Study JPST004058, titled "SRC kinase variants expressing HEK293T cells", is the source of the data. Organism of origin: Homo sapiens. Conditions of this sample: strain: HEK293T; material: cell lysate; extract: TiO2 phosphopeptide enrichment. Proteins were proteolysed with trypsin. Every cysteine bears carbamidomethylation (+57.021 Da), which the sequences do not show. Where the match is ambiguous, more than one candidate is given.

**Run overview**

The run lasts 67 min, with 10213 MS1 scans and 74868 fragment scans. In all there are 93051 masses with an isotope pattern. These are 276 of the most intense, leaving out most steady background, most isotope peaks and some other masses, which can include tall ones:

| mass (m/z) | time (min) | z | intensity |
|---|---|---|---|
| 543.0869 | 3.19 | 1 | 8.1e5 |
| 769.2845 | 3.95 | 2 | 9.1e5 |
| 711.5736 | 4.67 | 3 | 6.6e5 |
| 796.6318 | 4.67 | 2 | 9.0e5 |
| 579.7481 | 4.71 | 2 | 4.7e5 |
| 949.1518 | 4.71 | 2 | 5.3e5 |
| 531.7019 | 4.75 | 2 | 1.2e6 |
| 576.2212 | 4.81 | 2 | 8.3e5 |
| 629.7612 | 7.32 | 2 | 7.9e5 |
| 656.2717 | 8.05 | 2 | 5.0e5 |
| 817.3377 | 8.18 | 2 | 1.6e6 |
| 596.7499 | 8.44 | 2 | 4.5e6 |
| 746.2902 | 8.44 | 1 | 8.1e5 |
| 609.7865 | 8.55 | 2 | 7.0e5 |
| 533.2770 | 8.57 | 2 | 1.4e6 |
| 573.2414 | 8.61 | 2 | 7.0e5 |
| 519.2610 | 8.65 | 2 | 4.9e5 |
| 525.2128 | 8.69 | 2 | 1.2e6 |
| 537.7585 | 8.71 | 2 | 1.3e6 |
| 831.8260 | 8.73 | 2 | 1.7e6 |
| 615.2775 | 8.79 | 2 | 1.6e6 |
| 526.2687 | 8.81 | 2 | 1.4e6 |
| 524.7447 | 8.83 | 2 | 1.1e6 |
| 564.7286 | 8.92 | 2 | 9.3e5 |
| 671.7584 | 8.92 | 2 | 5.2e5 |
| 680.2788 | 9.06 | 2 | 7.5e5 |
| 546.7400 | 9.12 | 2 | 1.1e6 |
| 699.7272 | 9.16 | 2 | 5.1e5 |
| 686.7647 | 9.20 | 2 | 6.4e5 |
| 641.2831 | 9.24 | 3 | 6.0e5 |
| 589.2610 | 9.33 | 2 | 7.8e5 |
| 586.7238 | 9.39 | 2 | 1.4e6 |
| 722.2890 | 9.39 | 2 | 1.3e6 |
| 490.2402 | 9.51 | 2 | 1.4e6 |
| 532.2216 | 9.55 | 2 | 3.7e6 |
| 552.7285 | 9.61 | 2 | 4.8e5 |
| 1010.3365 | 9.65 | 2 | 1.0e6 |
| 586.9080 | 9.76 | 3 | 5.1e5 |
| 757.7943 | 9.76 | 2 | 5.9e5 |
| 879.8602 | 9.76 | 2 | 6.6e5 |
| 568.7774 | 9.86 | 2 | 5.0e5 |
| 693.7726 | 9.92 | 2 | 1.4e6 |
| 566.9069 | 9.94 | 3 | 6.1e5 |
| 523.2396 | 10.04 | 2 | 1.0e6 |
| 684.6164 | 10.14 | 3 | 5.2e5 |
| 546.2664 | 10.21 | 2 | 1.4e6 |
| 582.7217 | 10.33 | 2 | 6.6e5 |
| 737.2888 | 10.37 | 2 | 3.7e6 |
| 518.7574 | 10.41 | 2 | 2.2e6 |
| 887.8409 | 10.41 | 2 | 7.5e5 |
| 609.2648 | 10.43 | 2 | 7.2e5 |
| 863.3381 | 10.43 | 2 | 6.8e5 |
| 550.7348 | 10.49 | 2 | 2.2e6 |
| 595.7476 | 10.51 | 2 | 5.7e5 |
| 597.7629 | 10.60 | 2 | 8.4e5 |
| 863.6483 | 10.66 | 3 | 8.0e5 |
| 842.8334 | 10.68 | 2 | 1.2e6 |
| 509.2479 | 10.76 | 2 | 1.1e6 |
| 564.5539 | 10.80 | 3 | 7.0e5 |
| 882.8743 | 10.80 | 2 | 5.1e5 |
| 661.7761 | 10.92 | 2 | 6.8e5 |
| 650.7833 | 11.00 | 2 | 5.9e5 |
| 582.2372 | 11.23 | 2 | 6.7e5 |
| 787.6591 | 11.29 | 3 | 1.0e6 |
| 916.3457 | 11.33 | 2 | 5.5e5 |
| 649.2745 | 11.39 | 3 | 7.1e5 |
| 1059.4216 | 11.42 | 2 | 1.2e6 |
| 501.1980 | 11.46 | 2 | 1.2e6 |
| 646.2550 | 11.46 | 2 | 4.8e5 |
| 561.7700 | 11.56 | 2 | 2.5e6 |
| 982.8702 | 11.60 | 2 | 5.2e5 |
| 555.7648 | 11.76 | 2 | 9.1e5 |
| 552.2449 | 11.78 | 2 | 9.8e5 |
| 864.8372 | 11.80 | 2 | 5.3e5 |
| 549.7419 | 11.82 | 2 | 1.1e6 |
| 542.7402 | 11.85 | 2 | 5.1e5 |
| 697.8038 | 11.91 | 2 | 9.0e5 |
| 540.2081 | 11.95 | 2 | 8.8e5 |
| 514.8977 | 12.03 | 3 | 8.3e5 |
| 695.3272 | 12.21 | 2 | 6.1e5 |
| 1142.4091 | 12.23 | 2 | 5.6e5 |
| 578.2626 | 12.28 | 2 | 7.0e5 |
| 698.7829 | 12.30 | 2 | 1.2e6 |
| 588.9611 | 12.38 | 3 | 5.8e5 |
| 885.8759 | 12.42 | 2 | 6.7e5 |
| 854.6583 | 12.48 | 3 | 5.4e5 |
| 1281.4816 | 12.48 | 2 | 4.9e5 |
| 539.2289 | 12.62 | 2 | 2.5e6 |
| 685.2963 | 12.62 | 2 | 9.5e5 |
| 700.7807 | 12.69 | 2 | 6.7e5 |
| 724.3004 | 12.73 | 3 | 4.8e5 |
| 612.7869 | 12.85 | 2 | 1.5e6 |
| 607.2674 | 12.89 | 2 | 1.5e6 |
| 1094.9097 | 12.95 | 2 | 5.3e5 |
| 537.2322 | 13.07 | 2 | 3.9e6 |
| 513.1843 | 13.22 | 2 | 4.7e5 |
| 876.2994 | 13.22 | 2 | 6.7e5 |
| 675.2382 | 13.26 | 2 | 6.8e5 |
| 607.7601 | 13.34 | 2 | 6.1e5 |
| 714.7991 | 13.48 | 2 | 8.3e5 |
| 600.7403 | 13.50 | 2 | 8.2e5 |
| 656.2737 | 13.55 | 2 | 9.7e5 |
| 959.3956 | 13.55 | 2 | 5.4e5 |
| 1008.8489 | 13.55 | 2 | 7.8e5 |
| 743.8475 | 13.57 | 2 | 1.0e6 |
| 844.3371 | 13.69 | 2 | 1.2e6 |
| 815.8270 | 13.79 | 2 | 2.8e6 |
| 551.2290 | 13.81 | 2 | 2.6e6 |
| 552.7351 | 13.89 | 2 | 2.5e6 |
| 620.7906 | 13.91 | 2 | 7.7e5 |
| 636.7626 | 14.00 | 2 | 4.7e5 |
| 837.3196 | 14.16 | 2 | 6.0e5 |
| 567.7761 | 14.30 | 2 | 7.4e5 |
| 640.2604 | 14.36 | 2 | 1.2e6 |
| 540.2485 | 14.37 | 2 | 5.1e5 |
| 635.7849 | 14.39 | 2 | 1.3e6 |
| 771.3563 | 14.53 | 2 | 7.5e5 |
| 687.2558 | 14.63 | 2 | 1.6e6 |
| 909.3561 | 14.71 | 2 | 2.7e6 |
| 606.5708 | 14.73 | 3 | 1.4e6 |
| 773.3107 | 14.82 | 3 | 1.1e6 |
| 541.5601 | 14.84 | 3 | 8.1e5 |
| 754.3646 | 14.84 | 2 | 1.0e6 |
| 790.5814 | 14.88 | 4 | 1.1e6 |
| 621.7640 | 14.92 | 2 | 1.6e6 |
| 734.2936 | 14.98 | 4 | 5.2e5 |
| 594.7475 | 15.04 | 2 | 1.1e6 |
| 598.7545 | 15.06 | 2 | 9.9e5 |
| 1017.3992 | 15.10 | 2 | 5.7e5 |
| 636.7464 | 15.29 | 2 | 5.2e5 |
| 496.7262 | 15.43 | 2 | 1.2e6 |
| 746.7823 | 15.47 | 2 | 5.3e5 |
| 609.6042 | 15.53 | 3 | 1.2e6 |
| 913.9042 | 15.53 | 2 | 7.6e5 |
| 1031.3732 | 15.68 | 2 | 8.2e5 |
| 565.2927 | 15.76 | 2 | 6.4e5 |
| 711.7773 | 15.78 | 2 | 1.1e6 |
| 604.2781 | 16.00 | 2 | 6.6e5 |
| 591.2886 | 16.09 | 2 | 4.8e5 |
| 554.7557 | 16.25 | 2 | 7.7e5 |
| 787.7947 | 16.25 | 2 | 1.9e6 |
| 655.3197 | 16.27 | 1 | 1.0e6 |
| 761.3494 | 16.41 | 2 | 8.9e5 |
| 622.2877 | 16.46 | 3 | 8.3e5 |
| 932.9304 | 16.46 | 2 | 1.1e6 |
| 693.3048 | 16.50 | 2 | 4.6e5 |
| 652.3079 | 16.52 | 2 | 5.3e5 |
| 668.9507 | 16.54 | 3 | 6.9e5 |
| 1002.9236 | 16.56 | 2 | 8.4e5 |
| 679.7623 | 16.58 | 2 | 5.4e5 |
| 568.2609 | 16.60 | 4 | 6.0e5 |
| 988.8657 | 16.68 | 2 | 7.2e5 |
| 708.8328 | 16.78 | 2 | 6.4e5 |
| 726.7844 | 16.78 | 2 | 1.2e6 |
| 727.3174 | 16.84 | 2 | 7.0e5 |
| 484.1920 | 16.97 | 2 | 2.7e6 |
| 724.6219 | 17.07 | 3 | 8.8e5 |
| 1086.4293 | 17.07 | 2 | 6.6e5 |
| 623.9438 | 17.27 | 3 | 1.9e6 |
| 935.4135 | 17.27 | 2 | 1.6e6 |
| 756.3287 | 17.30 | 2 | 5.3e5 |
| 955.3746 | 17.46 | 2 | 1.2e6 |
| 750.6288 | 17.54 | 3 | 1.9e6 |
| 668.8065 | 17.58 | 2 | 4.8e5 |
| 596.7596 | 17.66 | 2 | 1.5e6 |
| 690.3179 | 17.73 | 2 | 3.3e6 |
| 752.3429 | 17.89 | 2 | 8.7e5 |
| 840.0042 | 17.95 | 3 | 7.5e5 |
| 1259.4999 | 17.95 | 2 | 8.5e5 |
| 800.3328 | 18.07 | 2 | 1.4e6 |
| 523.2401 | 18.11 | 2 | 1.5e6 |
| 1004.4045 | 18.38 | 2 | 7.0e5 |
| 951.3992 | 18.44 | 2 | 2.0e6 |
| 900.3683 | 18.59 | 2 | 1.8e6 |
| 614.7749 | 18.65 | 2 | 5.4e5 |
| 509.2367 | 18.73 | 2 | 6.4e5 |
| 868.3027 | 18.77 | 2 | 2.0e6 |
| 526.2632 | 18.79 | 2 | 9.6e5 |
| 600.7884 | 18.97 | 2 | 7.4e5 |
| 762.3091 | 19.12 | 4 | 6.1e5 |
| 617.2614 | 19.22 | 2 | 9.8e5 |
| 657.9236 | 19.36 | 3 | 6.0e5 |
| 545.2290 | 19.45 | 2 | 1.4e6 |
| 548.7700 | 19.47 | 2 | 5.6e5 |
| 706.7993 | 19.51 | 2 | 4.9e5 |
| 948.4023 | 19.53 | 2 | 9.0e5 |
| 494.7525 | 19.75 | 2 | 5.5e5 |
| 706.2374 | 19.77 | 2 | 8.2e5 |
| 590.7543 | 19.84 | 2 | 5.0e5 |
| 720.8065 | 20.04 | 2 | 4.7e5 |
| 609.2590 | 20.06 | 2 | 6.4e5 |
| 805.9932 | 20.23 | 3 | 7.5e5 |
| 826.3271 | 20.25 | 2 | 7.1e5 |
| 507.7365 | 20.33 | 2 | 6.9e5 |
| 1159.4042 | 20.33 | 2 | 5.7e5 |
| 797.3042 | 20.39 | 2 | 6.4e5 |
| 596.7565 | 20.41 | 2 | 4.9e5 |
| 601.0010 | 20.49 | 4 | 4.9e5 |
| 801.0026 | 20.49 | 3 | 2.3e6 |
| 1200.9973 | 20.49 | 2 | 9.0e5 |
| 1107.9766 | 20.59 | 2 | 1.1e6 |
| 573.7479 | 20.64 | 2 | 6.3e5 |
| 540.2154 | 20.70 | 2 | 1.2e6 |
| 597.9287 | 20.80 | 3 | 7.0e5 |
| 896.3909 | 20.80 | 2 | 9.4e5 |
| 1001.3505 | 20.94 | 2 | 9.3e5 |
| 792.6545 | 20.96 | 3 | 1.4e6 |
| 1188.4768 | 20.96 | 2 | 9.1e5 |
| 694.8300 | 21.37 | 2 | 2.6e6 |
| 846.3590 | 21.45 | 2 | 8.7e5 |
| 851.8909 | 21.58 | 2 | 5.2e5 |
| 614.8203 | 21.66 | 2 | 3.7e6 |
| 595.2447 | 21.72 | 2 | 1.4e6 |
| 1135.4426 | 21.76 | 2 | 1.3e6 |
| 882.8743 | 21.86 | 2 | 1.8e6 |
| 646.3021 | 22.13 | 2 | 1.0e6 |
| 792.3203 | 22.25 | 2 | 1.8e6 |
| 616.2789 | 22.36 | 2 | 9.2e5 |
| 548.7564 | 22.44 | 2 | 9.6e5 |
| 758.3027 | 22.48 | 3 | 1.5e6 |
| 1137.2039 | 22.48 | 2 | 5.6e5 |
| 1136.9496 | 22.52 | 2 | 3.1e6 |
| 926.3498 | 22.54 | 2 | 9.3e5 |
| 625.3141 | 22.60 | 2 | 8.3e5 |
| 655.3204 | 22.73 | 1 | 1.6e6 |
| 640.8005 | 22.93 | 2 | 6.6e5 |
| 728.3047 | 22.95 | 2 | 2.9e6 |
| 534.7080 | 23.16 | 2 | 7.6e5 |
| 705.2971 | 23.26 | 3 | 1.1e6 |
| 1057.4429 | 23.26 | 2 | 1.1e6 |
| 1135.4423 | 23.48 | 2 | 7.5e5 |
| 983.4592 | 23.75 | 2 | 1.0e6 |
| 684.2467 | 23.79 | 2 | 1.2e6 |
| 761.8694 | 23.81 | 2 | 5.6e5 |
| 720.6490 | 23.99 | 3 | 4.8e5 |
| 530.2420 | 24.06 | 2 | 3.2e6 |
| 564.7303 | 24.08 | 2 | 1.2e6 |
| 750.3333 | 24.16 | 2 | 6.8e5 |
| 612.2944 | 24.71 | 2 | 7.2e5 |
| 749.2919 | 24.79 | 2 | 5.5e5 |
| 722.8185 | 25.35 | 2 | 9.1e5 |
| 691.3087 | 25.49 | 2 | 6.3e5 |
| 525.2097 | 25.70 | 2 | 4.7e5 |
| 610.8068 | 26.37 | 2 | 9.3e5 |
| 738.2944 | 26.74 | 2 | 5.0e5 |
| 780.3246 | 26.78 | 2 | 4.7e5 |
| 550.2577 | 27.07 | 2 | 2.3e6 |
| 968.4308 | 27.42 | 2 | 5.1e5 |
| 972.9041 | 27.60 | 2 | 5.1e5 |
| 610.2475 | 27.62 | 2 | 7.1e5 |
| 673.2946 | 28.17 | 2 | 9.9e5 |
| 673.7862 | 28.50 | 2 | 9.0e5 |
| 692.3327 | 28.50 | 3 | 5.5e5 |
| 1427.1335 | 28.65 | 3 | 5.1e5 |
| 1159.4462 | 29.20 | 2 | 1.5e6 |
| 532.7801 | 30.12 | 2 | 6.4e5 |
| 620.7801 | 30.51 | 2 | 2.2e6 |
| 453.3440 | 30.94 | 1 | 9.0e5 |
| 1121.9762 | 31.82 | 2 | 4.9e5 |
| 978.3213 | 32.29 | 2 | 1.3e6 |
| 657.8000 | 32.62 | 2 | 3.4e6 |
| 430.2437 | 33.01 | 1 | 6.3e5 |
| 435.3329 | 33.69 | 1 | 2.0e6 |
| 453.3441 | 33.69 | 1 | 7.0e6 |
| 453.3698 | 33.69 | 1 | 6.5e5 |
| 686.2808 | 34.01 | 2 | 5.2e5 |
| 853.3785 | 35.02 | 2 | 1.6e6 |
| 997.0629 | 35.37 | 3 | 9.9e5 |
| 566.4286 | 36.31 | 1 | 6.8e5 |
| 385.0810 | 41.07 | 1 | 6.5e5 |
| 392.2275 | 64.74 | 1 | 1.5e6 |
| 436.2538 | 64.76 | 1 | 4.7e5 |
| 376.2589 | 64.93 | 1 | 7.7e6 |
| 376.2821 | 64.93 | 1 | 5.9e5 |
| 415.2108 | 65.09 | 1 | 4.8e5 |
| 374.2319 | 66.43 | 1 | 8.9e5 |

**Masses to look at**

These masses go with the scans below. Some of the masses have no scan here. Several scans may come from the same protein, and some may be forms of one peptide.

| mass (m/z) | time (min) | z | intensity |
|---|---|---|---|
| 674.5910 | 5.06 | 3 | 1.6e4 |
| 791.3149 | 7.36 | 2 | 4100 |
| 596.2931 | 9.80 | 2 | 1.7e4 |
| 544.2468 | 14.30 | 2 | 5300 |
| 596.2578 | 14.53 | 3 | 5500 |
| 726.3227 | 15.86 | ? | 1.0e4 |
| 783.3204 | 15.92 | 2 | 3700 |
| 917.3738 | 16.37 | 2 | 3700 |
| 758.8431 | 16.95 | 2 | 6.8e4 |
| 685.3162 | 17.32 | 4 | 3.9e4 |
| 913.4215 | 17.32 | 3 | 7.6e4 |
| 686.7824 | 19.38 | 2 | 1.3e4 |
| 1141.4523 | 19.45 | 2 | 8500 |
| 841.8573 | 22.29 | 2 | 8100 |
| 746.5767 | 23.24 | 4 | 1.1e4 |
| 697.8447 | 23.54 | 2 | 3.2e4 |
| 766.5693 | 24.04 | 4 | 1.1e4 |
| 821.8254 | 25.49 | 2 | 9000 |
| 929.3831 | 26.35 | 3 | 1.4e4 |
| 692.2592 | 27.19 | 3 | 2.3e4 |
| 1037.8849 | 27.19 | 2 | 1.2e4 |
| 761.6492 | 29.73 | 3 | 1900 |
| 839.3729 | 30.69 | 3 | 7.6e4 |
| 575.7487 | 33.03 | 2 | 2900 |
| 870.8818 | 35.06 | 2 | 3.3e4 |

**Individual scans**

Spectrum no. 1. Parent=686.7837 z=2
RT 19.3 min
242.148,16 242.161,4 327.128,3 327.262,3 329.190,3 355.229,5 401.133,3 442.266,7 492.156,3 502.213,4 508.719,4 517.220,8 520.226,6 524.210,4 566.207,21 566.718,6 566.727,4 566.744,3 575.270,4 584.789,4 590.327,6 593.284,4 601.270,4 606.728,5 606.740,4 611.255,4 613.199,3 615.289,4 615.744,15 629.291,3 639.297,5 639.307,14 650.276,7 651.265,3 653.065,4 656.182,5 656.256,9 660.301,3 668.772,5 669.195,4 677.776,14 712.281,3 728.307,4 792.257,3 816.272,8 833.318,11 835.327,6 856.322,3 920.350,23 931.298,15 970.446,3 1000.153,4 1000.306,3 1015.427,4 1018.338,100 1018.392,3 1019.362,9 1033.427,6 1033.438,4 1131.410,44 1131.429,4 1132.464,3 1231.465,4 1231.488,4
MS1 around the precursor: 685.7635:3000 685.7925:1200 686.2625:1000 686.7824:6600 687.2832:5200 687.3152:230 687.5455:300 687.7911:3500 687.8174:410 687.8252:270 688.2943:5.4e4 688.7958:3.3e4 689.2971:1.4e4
Labelled peaks: y4 = 520.226; y6 +S[Phospho]E = 816.272; y7 +D = 931.298; y8 +S = 1018.338; y9 +L = 1131.410; y9(2+) = 566.207; y10(2+) +V = 615.744; y11(2+) +A = 651.265; b3 +AAV = 242.148; b4 +L = 355.229; b5 +S = 442.266; y4-18 = 502.213; y7-98 = 833.318; y8-98 = 920.350; y8-18 = 1000.306; y9-98 = 1033.427; y9-98(2+) = 517.220; y10-98(2+) = 566.744; y10-18(2+) = 606.740; b8-18 = 835.327; parent-18(2+) = 677.776
Peptide call: AAVLSDS[Phospho]EDEEK (confidence 0.99)
From: Protein IWS1 homolog (IWS1, Q96ST2)

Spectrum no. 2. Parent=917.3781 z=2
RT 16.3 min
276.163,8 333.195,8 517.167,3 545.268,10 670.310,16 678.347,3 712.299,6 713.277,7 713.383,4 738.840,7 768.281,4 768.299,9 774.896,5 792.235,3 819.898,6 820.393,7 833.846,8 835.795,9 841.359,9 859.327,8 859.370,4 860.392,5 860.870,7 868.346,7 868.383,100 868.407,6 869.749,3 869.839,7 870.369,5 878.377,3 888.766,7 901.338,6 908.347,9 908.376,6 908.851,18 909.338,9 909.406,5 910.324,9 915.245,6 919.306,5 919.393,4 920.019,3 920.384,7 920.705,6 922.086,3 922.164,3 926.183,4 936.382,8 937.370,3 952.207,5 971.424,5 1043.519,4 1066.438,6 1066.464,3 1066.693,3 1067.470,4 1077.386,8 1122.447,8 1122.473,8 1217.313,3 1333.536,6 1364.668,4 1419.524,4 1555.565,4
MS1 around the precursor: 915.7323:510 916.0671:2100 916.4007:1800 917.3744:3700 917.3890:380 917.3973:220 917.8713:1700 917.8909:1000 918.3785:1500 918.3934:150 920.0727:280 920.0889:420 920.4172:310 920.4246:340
Labelled peaks: y2 +TR = 276.163; y5 +PDG = 545.268; y10 = 1066.464; b6 = 768.281; b8 +PA = 936.382; b10 +SV = 1122.473; y14-98(2+) = 738.840; y15-17(2+) = 859.327; b6-98 = 670.310; parent-98(2+) = 868.383; parent-18(2+) = 908.376; parent-17(2+) = 908.851
Peptide call: VCRNS[Phospho]APASVS[Phospho]PDGTR (confidence 0.85)
From: Dedicator of cytokinesis protein 4 (DOCK4, Q8N1I0)

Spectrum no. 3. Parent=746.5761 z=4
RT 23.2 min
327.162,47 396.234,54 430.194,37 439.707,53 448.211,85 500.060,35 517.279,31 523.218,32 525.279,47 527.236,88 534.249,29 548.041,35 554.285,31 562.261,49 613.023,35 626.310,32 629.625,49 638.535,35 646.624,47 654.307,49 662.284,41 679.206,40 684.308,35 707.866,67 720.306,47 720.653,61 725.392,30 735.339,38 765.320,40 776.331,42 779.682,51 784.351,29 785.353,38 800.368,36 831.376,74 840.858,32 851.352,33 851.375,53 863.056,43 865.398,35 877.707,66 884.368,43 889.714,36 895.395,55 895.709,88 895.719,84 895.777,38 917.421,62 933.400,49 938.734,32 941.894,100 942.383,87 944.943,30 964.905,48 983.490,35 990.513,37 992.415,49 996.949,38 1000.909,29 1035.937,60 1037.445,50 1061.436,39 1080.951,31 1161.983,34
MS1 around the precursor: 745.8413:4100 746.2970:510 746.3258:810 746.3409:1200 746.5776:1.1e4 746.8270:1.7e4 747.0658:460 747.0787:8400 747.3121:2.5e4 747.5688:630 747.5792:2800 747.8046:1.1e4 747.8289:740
Labelled peaks: y5 = 626.310; y9 = 990.513; y14(2+) = 784.351; y17(2+) +GEE = 941.894; y18(2+) +T = 992.415; y19(2+) +S = 1035.937; y26(3+) = 895.395; b7 = 654.307; y14-98(2+) = 735.339; b23-98(2+) = 1080.951
Peptide call: VAEPGAEATSSTGEES[Phospho]GSEHPPAVPMHNK (confidence 0.50) / VAEPGAEATSSTGEESGS[Phospho]EHPPAVPMHNK (confidence 0.35)
Positional isomers that this scan does not fully resolve.
From: Ribosomal RNA processing protein 1 homolog B (RRP1B, Q14684)

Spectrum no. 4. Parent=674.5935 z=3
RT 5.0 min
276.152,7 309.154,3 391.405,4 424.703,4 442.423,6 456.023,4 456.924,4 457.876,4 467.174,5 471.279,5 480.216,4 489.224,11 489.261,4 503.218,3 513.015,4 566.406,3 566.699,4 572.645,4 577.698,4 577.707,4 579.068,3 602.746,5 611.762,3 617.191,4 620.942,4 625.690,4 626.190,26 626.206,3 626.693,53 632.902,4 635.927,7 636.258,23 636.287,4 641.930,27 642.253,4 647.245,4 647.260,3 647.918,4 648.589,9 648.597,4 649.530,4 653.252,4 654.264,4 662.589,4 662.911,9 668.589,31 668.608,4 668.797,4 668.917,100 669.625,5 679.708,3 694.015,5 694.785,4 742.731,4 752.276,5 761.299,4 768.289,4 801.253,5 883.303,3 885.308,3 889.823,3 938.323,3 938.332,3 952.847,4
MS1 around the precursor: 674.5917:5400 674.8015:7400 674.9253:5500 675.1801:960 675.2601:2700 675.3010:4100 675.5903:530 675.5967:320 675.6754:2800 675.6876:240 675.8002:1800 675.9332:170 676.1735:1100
Labelled peaks: y2 +EK = 276.152; y7(2+) = 424.703; y8(2+) +E = 489.224; y12(2+) = 752.276; y14(2+) +M[Oxidation]D = 883.303; b6 = 801.253; b15(2+) = 938.323; y8-18(2+) = 480.216; y15-18(2+) = 938.332; b10-98(2+) = 602.746; parent-98(3+) = 641.930; parent-64(3+) = 653.252; parent-18(3+) = 668.589; parent-17(3+) = 668.917
Peptide call: QKM[Oxidation]DS[Phospho]DEDEKEGEEEK (confidence 0.99)
From: Protein IWS1 homolog (IWS1, Q96ST2)

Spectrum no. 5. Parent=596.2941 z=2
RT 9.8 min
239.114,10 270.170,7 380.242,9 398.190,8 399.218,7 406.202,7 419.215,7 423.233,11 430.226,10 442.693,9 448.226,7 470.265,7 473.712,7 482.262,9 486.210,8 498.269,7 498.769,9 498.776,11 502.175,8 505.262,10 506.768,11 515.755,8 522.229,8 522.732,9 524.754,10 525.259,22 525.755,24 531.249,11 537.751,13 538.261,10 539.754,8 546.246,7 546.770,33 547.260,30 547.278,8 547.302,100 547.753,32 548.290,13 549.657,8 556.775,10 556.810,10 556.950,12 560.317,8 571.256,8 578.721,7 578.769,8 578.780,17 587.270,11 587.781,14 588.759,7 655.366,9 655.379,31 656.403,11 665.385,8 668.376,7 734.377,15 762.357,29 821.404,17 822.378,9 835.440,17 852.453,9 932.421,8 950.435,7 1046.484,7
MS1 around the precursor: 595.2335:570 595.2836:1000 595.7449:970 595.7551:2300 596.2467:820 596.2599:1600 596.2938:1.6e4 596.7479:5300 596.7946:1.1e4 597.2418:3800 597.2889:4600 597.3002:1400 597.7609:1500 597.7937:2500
Labelled peaks: y4 = 430.226; y6 +PK = 655.379; y7 +S[Phospho] = 822.378; y8 +Q = 950.435; y9(2+) +Q = 539.754; b6 = 762.357; y8-98 = 852.453; y8-18 = 932.421; parent-98(2+) = 547.302; parent-17(2+) = 587.781
Peptide call: LQQS[Phospho]PKPGEK (confidence 0.99)
From: Isoform 2 of TRAF3-interacting protein 1 (TRAF3IP1, Q8TDR0-2) (or a close relative)

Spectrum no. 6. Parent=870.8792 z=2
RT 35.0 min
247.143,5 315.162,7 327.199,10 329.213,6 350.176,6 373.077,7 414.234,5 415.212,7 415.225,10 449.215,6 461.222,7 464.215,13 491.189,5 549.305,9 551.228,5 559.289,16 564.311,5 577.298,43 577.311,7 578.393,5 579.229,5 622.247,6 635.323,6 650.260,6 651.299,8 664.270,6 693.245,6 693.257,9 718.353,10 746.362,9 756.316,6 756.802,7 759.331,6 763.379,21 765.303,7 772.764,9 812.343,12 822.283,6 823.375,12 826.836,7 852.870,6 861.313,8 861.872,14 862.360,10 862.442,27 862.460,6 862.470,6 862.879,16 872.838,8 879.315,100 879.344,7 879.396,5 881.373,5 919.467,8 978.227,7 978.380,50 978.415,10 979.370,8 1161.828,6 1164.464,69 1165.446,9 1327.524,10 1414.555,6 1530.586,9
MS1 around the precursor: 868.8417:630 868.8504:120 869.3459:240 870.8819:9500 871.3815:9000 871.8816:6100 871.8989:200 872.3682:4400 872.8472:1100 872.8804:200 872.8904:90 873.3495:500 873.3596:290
Labelled peaks: y3 +TY[Phospho]K = 491.189; y5 +DS = 693.245; y6 +E = 822.283; y7 +G = 879.315; y8 +V = 978.380; y9 +W = 1164.464; y10 +Y = 1327.524; y10(2+) = 664.270; y11 +S = 1414.555; b3 +VLN = 327.199; b4 +S = 414.234; b5 +Y = 577.298; b6 +W = 763.379; b7 +V = 862.442; b8 +G = 919.467; y7-18 = 861.313; y13-18(2+) = 812.343; b5-18 = 559.289; b6-17 = 746.362; a5 = 549.305; parent-18(2+) = 861.872; parent-17(2+) = 862.360; int YWV = 449.215; int NSYW = 551.228
Peptide call: VLNSYWVGEDSTY[Phospho]K (confidence 0.99)
From: Large ribosomal subunit protein eL15 (RPL15, P61313)

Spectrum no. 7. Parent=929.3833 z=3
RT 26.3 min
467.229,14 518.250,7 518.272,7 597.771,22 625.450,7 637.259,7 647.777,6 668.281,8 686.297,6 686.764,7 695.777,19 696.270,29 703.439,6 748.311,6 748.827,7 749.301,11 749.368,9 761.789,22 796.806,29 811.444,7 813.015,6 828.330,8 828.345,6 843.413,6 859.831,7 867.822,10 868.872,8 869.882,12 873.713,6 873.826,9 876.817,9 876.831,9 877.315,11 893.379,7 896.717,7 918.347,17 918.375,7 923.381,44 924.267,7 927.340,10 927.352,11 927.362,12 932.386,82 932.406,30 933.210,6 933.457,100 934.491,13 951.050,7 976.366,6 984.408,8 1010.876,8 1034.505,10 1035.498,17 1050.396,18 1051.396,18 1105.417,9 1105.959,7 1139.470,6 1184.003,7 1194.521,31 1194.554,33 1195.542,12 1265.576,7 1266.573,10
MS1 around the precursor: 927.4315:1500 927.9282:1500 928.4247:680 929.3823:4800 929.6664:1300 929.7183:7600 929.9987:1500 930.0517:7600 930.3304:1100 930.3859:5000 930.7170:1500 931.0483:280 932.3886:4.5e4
Labelled peaks: y7 = 749.368; y9 +PS = 933.457; y9(2+) = 467.229; y10 +T = 1034.505; y11 +C = 1194.521; y11(2+) = 597.771; y12 +A = 1265.576; y16(2+) = 868.872; y24(3+) = 873.713; b6 = 749.301; b9 +ADD = 1050.396; b12(2+) +PQD = 695.777; b14(2+) +MA = 796.806; b15(2+) +C = 876.817; b16(2+) +T = 927.340; b20(2+) = 1105.417; b8-17 = 918.347; b12-18(2+) = 686.764; b15-18(2+) = 867.822; b18-17(2+) = 1010.876; parent-98(3+) = 896.717; parent-18(3+) = 923.381; b15(2+) isotope = 877.315; b9 isotope = 1051.396; y12 isotope = 1266.573
Peptide call: S[Phospho]PQRAEADDPQDMACTPSGDSLETK (confidence 0.90)
From: Zinc finger transcription factor Trps1 (TRPS1, Q9UHF7)

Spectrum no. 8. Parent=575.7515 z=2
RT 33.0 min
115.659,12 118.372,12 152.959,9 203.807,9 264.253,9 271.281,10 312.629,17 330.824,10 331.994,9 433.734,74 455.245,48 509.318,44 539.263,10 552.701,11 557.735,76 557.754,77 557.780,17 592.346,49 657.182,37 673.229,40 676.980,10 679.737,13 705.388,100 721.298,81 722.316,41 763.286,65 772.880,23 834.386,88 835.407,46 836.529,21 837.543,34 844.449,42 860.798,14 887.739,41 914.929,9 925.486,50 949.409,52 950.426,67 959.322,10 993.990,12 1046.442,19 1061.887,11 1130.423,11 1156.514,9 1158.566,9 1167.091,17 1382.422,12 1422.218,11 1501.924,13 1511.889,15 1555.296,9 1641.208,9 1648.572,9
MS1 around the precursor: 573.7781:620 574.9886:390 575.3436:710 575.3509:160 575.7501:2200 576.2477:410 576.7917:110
Labelled peaks: y5 = 721.298; y6 +L = 834.386; y7 +D = 949.409; b5 = 673.229
Peptide call: NSDLY[Phospho]SIMK (confidence 0.90)
From: Aryl hydrocarbon receptor (AHR, P35869)

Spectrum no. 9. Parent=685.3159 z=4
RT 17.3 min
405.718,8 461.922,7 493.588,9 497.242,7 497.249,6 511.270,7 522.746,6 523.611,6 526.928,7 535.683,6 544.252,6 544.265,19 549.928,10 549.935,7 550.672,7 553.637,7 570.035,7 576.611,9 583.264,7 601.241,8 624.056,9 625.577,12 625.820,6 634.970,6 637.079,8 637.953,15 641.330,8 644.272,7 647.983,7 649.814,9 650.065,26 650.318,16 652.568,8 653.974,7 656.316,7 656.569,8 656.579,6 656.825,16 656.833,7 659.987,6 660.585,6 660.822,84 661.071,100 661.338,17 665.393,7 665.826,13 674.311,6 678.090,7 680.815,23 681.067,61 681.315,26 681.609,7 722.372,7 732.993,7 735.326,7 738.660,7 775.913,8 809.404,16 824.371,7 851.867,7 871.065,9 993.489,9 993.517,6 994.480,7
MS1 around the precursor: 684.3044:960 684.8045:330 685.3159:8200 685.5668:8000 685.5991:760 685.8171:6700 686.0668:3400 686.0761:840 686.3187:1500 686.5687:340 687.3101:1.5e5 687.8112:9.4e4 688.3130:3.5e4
Labelled peaks: y8 = 722.372; y9 +S = 809.404; y11 +PS = 993.489; y11(2+) = 497.249; b13(3+) = 526.928; y17-98(2+) = 851.867; parent-98(4+) = 660.822; parent-18(4+) = 680.815; parent-17(4+) = 681.067; parent-98(4+) isotope = 661.071; parent-17(4+) isotope = 681.315
Peptide call: ERPVQSLKTS[Phospho]RDTS[Phospho]PSSGSAVSSSK (confidence 0.15) / ERPVQSLKT[Phospho]SRDTS[Phospho]PSSGSAVSSSK (confidence 0.10) / ERPVQSLKTSRDT[Phospho]S[Phospho]PSSGSAVSSSK (confidence 0.10)
Positional isomers that this scan does not fully resolve.
From: Periphilin-1 (PPHLN1, Q8NEY8), if the peptide is right

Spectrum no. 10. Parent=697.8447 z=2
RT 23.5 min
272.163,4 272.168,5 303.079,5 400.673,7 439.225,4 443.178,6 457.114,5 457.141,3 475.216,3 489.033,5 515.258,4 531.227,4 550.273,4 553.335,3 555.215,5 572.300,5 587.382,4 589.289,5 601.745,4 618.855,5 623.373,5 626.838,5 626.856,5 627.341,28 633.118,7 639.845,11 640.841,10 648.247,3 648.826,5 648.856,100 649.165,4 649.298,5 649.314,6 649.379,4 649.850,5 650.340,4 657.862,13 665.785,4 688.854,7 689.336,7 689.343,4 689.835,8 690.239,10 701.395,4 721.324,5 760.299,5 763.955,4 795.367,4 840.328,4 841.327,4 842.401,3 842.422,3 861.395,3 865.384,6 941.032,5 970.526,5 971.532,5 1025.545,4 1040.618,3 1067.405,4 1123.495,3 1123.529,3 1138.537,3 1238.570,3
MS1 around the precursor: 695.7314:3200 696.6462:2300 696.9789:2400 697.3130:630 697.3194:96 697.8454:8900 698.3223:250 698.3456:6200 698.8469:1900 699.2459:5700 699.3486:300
Labelled peaks: y2 +PR = 272.168; y9 = 970.526; y11 +TS[Phospho] = 1238.570; b7 = 840.328; b10 +VAL = 1123.529; b10-98 = 1025.545; parent-98(2+) = 648.856; parent-17(2+) = 689.336; parent-17(2+) isotope = 689.835; b7 isotope = 841.327; y9 isotope = 971.532
Peptide call: RTS[Phospho]SEQAVALPR (confidence 0.60) / RT[Phospho]SSEQAVALPR (confidence 0.20) / RTSS[Phospho]EQAVALPR (confidence 0.05)
Positional isomers that this scan does not fully resolve.
From: Nuclear factor of activated T-cells, cytoplasmic 4 (NFATC4, Q14934)

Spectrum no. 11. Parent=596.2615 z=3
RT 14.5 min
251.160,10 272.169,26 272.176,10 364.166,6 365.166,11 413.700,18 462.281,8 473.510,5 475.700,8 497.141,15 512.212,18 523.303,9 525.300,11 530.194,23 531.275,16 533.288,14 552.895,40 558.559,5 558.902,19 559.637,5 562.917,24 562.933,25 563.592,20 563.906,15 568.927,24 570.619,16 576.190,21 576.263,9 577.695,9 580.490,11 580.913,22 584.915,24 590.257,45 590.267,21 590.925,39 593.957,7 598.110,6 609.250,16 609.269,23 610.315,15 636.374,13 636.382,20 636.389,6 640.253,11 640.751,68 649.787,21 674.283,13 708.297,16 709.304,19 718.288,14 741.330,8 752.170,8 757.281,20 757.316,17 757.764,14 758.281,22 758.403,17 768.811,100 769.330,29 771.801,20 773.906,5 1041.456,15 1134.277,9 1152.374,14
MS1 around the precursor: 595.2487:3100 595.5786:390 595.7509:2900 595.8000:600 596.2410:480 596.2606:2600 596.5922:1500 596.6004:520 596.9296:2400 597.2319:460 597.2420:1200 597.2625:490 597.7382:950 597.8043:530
Labelled peaks: y3 +CGK = 364.166; y9(2+) = 576.190; y10(2+) +K = 640.253; y12(2+) +GV = 718.288; y13(2+) +T = 768.811; b6 = 636.382; parent-98(3+) = 563.592; parent-18(3+) = 590.257
Peptide call: IHTGVKPY[Phospho]GCTECGK (confidence 0.90)
From: Zinc finger protein 331 (ZNF331, Q9NQX6)

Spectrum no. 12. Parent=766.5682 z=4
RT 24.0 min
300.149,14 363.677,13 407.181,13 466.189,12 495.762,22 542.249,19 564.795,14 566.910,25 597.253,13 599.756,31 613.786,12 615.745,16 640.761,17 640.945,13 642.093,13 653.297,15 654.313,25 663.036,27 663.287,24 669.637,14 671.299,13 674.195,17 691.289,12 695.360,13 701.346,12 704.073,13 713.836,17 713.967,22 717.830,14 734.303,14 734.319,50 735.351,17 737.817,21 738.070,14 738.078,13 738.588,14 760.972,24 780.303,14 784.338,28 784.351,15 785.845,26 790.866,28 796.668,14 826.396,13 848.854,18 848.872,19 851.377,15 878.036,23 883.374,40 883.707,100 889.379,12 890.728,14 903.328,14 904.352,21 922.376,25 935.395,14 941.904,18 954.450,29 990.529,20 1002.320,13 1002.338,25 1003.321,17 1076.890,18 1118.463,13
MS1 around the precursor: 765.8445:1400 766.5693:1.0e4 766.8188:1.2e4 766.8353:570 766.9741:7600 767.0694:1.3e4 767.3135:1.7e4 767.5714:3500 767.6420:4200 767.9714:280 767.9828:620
Labelled peaks: y9 = 990.529; y9(2+) = 495.762; y14(2+) = 784.338; y15(2+) +E = 848.854; y17(2+) +GE = 941.904; y21(3+) = 780.303; b7 = 654.313; b9 +AT = 826.396; y14-98(2+) = 735.351; b21-18(2+) = 1076.890
Peptide call: VAEPGAEATS[Phospho]STGEESGS[Phospho]EHPPAVPMHNK (confidence 0.20) / VAEPGAEATS[Phospho]STGEES[Phospho]GSEHPPAVPMHNK (confidence 0.20) / VAEPGAEATSS[Phospho]TGEESGS[Phospho]EHPPAVPMHNK (confidence 0.15) / VAEPGAEATSS[Phospho]TGEES[Phospho]GSEHPPAVPMHNK (confidence 0.10)
Positional isomers that this scan does not fully resolve.
From: Ribosomal RNA processing protein 1 homolog B (RRP1B, Q14684), if the peptide is right

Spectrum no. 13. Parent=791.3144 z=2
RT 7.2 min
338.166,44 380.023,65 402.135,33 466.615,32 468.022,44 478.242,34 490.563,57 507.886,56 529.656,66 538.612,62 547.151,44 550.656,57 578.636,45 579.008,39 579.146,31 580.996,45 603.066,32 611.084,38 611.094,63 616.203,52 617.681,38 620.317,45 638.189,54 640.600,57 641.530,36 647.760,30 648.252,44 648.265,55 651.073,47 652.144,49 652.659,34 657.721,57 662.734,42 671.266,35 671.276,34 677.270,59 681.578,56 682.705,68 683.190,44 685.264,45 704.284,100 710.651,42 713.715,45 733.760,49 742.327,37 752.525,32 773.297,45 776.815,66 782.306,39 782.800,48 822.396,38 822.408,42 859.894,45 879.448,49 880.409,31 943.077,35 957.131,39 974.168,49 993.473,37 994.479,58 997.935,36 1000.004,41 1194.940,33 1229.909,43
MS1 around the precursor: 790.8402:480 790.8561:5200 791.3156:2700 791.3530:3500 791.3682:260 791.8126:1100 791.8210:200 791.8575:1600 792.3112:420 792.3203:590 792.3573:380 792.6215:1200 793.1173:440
Labelled peaks: y9 = 822.396; y12 +GGG = 993.473; y16(2+) = 704.284; parent-98(2+) = 742.327; parent-18(2+) = 782.306; parent-17(2+) = 782.800
Peptide call: SSGGGY[Phospho]GGGPAGGHGGNR (confidence 0.35) / S[Phospho]SGGGYGGGPAGGHGGNR (confidence 0.20)
Positional isomers that this scan does not fully resolve.
From: ATP-dependent DNA/RNA helicase DHX36 (DHX36, Q9H2U1), if the peptide is right

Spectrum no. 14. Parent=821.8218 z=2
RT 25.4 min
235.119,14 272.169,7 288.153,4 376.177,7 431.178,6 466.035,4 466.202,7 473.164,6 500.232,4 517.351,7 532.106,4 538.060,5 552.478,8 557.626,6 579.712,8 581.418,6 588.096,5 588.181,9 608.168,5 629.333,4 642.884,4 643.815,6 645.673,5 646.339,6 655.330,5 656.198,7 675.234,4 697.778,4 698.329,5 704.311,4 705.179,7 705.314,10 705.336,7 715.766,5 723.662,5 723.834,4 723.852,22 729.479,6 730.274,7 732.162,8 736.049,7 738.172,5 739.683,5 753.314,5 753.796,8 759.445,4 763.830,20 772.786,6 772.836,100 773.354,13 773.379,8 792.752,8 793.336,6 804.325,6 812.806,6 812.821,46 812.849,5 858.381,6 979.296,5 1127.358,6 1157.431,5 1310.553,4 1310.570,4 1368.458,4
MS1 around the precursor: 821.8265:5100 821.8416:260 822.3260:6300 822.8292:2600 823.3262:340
Labelled peaks: y5 = 646.339; b2 +HP = 235.119; b5 +AS[Phospho]D = 588.181; b11 = 1368.458; y11-98 = 1310.553; y12-98(2+) = 704.311; b8-18 = 979.296; b10-98 = 1157.431; parent-98(2+) = 772.836; parent-18(2+) = 812.821; int EELQ = 500.232
Peptide call: HPAS[Phospho]DS[Phospho]EIEELQK (confidence 0.99)
From: Protein IWS1 homolog (IWS1, Q96ST2)

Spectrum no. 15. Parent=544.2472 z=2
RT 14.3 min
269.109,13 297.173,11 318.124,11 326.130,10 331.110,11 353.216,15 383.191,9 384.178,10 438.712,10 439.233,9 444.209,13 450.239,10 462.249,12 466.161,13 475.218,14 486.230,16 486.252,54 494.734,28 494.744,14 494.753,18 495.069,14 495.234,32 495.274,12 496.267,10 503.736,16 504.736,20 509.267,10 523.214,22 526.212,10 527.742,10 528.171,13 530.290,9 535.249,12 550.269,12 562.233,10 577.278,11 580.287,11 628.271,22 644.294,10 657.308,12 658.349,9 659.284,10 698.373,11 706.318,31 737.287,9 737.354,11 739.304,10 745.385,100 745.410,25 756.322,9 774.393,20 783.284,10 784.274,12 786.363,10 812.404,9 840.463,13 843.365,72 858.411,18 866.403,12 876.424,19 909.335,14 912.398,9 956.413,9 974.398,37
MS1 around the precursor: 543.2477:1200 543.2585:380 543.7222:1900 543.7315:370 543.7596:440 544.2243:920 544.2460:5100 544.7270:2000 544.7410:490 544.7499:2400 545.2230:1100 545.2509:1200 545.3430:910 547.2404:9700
Labelled peaks: y5 = 628.271; y6 +Q = 756.322; y7 +S = 843.365; y8 +M = 974.398; b7 = 774.393; y5-98 = 530.290; y6-98 = 658.349; y6-17 = 739.304; y7-98 = 745.385; y8-98 = 876.424; y8-98(2+) = 438.712; b6-18 = 657.308; parent-18(2+) = 535.249
Peptide call: IMSQSQVS[Phospho]K (confidence 0.85) / IMSQS[Phospho]QVSK (confidence 0.15)
Positional isomers that this scan does not fully resolve.
From: Double-strand break repair protein MRE11 (MRE11, P49959)

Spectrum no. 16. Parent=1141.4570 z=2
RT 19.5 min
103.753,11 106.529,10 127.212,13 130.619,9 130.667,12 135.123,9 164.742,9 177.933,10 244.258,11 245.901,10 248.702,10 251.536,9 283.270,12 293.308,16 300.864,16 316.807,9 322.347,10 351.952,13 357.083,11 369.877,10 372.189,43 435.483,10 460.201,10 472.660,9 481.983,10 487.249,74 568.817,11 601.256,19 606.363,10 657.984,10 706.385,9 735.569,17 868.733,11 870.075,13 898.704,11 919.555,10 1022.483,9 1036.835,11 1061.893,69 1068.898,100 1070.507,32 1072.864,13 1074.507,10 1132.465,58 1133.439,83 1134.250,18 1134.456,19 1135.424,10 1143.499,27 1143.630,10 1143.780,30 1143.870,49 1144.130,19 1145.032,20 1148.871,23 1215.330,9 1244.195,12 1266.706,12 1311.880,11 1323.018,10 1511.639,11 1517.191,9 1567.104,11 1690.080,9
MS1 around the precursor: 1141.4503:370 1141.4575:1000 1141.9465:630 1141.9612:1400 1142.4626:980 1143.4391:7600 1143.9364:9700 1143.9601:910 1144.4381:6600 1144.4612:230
Labelled peaks: -
Peptide call: not identified

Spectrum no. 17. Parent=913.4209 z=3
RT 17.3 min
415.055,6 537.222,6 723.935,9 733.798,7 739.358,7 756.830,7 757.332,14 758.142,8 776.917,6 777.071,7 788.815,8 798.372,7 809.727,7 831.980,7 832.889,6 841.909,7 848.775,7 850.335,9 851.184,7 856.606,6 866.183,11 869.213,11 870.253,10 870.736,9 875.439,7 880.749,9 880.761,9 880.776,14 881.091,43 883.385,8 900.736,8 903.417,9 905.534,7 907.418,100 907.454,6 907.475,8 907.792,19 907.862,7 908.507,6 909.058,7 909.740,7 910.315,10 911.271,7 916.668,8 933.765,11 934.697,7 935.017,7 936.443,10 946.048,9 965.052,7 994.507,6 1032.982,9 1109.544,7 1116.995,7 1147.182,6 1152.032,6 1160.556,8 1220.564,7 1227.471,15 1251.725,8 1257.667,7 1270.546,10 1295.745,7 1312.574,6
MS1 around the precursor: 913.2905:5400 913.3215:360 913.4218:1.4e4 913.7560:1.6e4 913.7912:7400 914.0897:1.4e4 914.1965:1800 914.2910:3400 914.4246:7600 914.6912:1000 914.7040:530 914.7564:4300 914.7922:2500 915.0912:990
Labelled peaks: -
Peptide call: unknown

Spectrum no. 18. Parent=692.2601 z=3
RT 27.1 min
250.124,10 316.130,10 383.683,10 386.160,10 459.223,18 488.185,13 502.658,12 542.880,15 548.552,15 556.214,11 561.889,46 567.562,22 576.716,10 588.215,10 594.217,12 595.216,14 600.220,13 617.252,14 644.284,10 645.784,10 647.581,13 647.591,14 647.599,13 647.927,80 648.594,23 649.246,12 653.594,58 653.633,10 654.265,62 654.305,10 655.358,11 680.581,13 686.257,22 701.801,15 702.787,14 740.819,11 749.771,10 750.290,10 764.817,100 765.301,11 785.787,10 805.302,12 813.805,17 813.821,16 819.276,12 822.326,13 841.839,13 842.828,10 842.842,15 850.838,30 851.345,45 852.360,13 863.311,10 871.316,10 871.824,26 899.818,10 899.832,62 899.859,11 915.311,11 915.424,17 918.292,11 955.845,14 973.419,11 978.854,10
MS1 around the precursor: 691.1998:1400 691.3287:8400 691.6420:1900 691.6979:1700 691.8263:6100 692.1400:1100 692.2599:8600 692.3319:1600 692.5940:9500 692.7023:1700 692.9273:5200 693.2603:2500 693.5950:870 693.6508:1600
Labelled peaks: y7 = 915.424; y10(2+) +ENE = 644.284; y11(2+) +D = 701.801; y13(2+) +GS[Phospho] = 813.805; y14(2+) +D = 871.316; y15(2+) +G = 899.832; y15(3+) = 600.220; y16(3+) +F = 649.246; y13-98(2+) = 764.817; y13-17(2+) = 805.302; y14-98(2+) = 822.326; y15-98(2+) = 850.838; b3-18 = 316.130; b5-18 = 488.185; b8-98 = 819.276; parent-18(3+) = 686.257; y15-98(2+) isotope = 851.345
Peptide call: EFGDGS[Phospho]DENEMEEHELK (confidence 0.90)
From: DnaJ homolog subfamily C member 21 (DNAJC21, Q5F1R6)

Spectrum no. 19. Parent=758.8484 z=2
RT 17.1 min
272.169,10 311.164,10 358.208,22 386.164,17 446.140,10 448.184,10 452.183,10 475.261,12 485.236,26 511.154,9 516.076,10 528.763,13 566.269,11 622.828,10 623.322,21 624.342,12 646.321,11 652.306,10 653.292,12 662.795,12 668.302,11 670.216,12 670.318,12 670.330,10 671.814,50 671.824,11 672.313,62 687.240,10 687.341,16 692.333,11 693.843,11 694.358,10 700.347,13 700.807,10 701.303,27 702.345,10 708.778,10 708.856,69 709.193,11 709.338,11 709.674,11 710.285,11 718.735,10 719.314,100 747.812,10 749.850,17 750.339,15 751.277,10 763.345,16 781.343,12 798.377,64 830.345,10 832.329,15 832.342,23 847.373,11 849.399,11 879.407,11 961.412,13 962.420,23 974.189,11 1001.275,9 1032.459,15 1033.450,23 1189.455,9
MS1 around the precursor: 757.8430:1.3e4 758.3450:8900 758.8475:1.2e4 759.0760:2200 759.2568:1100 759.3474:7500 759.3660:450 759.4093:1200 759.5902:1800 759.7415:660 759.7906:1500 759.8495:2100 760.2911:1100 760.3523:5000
Labelled peaks: y4 = 358.208; y7 +PPS[Phospho] = 719.314; y8 +Q = 847.373; y9 +N = 961.412; y10 +A = 1032.459; y11(2+) +V = 566.269; y13(2+) +PN = 671.814; b4 = 386.164; b5 +V = 485.236; b7 +AN = 670.318; b8 +Q = 798.377; y7-18 = 701.303; y8-17 = 830.345; y13-98(2+) = 622.828; b7-18 = 652.306; b7-17 = 653.292; b8-17 = 781.343; parent-18(2+) = 749.850; parent-17(2+) = 750.339; y13(2+) isotope = 672.313
Peptide call: SSPNVANQPPS[Phospho]PGGK (confidence 0.99)
From: Afadin (AFDN, P55196)

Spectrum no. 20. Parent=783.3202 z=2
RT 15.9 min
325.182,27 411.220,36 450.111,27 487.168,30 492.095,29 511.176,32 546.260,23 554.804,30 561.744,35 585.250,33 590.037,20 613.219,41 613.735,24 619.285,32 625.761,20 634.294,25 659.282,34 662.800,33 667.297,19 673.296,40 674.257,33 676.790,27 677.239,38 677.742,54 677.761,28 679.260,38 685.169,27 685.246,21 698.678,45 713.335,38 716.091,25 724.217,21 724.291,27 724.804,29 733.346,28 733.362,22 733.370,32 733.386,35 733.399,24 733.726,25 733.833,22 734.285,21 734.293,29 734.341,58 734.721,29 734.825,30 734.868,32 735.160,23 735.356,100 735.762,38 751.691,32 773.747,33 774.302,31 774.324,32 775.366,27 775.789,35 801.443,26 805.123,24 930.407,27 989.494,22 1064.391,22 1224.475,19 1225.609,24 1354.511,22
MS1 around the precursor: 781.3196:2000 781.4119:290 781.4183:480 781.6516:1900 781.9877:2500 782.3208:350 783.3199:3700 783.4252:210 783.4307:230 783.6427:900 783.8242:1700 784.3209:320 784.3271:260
Labelled peaks: y5 = 546.260; y7 +TS = 734.341; y9 +S[Phospho]Y = 1064.391; y11(2+) +EC = 677.239; parent-18(2+) = 774.324; y11(2+) isotope = 677.742
Peptide call: VIECS[Phospho]YTSADGQR (confidence 0.65) / VIECSY[Phospho]TSADGQR (confidence 0.25)
Positional isomers that this scan does not fully resolve.
From: 7-dehydrocholesterol reductase (DHCR7, Q9UBM7)

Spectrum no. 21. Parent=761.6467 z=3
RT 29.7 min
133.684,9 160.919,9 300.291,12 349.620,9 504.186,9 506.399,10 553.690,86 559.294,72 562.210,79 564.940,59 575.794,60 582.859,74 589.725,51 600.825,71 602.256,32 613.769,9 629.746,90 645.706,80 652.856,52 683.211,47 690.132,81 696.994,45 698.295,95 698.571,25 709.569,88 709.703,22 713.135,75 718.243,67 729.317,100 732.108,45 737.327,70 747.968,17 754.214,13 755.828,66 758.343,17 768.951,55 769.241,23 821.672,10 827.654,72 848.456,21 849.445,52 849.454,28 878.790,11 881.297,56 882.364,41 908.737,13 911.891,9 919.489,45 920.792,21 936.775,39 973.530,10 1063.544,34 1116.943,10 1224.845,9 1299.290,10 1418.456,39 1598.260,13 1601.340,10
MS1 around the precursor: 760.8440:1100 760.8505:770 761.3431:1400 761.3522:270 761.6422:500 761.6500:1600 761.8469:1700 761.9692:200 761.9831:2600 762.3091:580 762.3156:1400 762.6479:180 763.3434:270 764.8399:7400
Labelled peaks: y7 = 848.456; y8 +A = 919.489; y10 +SG = 1063.544; y11(2+) +S = 575.794; b14(2+) = 718.243; b8-98 = 881.297; b12-17(2+) = 645.706; b14-17 = 1418.456
Peptide call: S[Phospho]KSQDADS[Phospho]PGSSGAPENLTFK (confidence 0.55) / SKS[Phospho]QDADS[Phospho]PGSSGAPENLTFK (confidence 0.20) / S[Phospho]KS[Phospho]QDADSPGSSGAPENLTFK (confidence 0.15)
Positional isomers that this scan does not fully resolve.
From: Afadin (AFDN, P55196)

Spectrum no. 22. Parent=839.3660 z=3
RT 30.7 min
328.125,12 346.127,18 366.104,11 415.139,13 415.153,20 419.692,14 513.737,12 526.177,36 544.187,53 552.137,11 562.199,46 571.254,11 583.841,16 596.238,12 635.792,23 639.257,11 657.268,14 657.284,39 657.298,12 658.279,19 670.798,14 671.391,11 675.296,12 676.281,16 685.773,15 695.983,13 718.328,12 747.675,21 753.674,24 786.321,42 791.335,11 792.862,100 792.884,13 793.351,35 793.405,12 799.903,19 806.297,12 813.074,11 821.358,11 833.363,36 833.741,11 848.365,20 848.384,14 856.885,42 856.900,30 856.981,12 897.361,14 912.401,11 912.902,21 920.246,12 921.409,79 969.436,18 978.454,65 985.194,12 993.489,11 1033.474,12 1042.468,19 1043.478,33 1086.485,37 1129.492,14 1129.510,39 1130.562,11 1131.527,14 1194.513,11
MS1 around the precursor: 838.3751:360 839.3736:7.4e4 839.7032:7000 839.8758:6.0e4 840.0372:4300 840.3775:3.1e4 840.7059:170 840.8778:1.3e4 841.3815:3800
Labelled peaks: y6 = 671.391; y7(2+) +S[Phospho] = 419.692; y9(2+) +TS = 513.737; y10(2+) +D = 571.254; y12(2+) +AQ = 670.798; y14(2+) +PF = 792.862; y15(2+) +Q = 856.885; y16(2+) +E = 921.409; y18(2+) +EL = 1042.468; y20(2+) +SS = 1129.510; b3 +EES = 346.127; b5 +SE = 562.199; b6 +L = 675.296; y7-17 = 821.358; y15-17(2+) = 848.365; y16-18(2+) = 912.401; y16-17(2+) = 912.902; y17-17(2+) = 969.436; y18-98(2+) = 993.489; y18-18(2+) = 1033.474; b4-18 = 415.139; b5-18 = 544.187; b6-18 = 657.268; b7-18 = 786.321; parent-18(3+) = 833.363
Peptide call: EESSELEQPFAQDTSS[Phospho]VGPDRK (confidence 0.50) / EESSELEQPFAQDTS[Phospho]SVGPDRK (confidence 0.30) / EESSELEQPFAQDT[Phospho]SSVGPDRK (confidence 0.20)
Positional isomers that this scan does not fully resolve.
From: Scaffold attachment factor B1 (SAFB, Q15424) (or a close relative)

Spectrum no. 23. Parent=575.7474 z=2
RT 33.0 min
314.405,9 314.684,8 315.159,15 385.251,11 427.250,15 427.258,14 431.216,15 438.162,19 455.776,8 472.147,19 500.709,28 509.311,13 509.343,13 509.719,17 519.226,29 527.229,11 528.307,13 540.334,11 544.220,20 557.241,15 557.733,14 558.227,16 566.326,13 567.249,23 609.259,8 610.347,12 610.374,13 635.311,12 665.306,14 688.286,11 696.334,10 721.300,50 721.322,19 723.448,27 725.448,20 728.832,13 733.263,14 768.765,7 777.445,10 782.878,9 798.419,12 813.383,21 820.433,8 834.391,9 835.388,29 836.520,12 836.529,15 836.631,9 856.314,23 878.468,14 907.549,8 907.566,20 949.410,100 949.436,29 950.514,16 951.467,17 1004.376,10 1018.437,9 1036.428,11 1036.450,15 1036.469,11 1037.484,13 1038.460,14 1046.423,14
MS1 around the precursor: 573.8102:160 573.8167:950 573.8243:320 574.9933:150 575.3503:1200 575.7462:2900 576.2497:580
The same precursor as scan 8 and at about the same time. Shared peaks include that scan's y5, y6 and y7.
Labelled peaks: y5 = 721.300; y6 +L = 834.391; y7 +D = 949.410; y8 +S = 1036.450; b8 = 1004.376; y8-18 = 1018.437; y8-18(2+) = 509.719; b7-17 = 856.314; int DLY[Phospho] = 472.147; int LY[Phospho]SI = 557.241
Peptide call: NSDLY[Phospho]SIMK (confidence 0.98)
From: Aryl hydrocarbon receptor (AHR, P35869)

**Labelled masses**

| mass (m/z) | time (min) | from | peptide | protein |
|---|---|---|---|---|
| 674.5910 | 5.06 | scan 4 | QKM[Oxidation]DS[Phospho]DEDEKEGEEEK | IWS1 |
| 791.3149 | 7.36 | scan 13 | SSGGGY[Phospho]GGGPAGGHGGNR (only a guess) | DHX36, if the peptide is right |
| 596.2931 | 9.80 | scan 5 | LQQS[Phospho]PKPGEK | TRAF3IP1 (or a close relative) |
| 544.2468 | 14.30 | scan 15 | IMSQSQVS[Phospho]K (site uncertain) | MRE11 |
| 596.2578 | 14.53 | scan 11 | IHTGVKPY[Phospho]GCTECGK | ZNF331 |
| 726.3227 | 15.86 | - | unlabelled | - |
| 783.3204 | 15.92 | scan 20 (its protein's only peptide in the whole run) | VIECS[Phospho]YTSADGQR (site uncertain) | DHCR7 (rests on one peptide) |
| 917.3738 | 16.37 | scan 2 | VCRNS[Phospho]APASVS[Phospho]PDGTR | DOCK4 |
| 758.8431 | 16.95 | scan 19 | SSPNVANQPPS[Phospho]PGGK | AFDN |
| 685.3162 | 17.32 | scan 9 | ERPVQSLKTS[Phospho]RDTS[Phospho]PSSGSAVSSSK (only a guess) | PPHLN1, if the peptide is right |
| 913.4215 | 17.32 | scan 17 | unlabelled | - |
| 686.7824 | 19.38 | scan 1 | AAVLSDS[Phospho]EDEEK | IWS1 |
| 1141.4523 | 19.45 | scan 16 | unlabelled | - |
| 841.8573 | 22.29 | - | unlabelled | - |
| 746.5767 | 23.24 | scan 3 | VAEPGAEATSSTGEES[Phospho]GSEHPPAVPMHNK (site uncertain) | RRP1B |
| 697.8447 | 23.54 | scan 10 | RTS[Phospho]SEQAVALPR (site uncertain) | NFATC4 |
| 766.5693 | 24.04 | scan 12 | VAEPGAEATS[Phospho]STGEESGS[Phospho]EHPPAVPMHNK (only a guess) | RRP1B, if the peptide is right |
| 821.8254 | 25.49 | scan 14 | HPAS[Phospho]DS[Phospho]EIEELQK | IWS1 |
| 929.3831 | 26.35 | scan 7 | S[Phospho]PQRAEADDPQDMACTPSGDSLETK | TRPS1 |
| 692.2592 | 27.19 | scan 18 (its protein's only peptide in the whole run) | EFGDGS[Phospho]DENEMEEHELK | DNAJC21 (rests on one peptide) |
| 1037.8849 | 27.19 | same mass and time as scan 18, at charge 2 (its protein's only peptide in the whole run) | EFGDGS[Phospho]DENEMEEHELK | DNAJC21 (rests on one peptide) |
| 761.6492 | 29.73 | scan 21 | S[Phospho]KSQDADS[Phospho]PGSSGAPENLTFK (site uncertain) | AFDN |
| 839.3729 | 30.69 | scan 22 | EESSELEQPFAQDTSS[Phospho]VGPDRK (site uncertain) | SAFB (or a close relative) |
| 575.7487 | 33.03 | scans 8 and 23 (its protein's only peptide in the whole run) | NSDLY[Phospho]SIMK | AHR (rests on one peptide) |
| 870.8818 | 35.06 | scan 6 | VLNSYWVGEDSTY[Phospho]K | RPL15 |

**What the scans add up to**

- Scans 1, 4 and 14: 3 peptides of Protein IWS1 homolog (IWS1, Q96ST2). These scans cover residues 154-166, 373-388 and 394-405 of its 819 residues.
- Scans 19 and 21: 2 peptides of Afadin (AFDN, P55196). These scans cover residues 1172-1186 and 1772-1792 of its 1824 residues.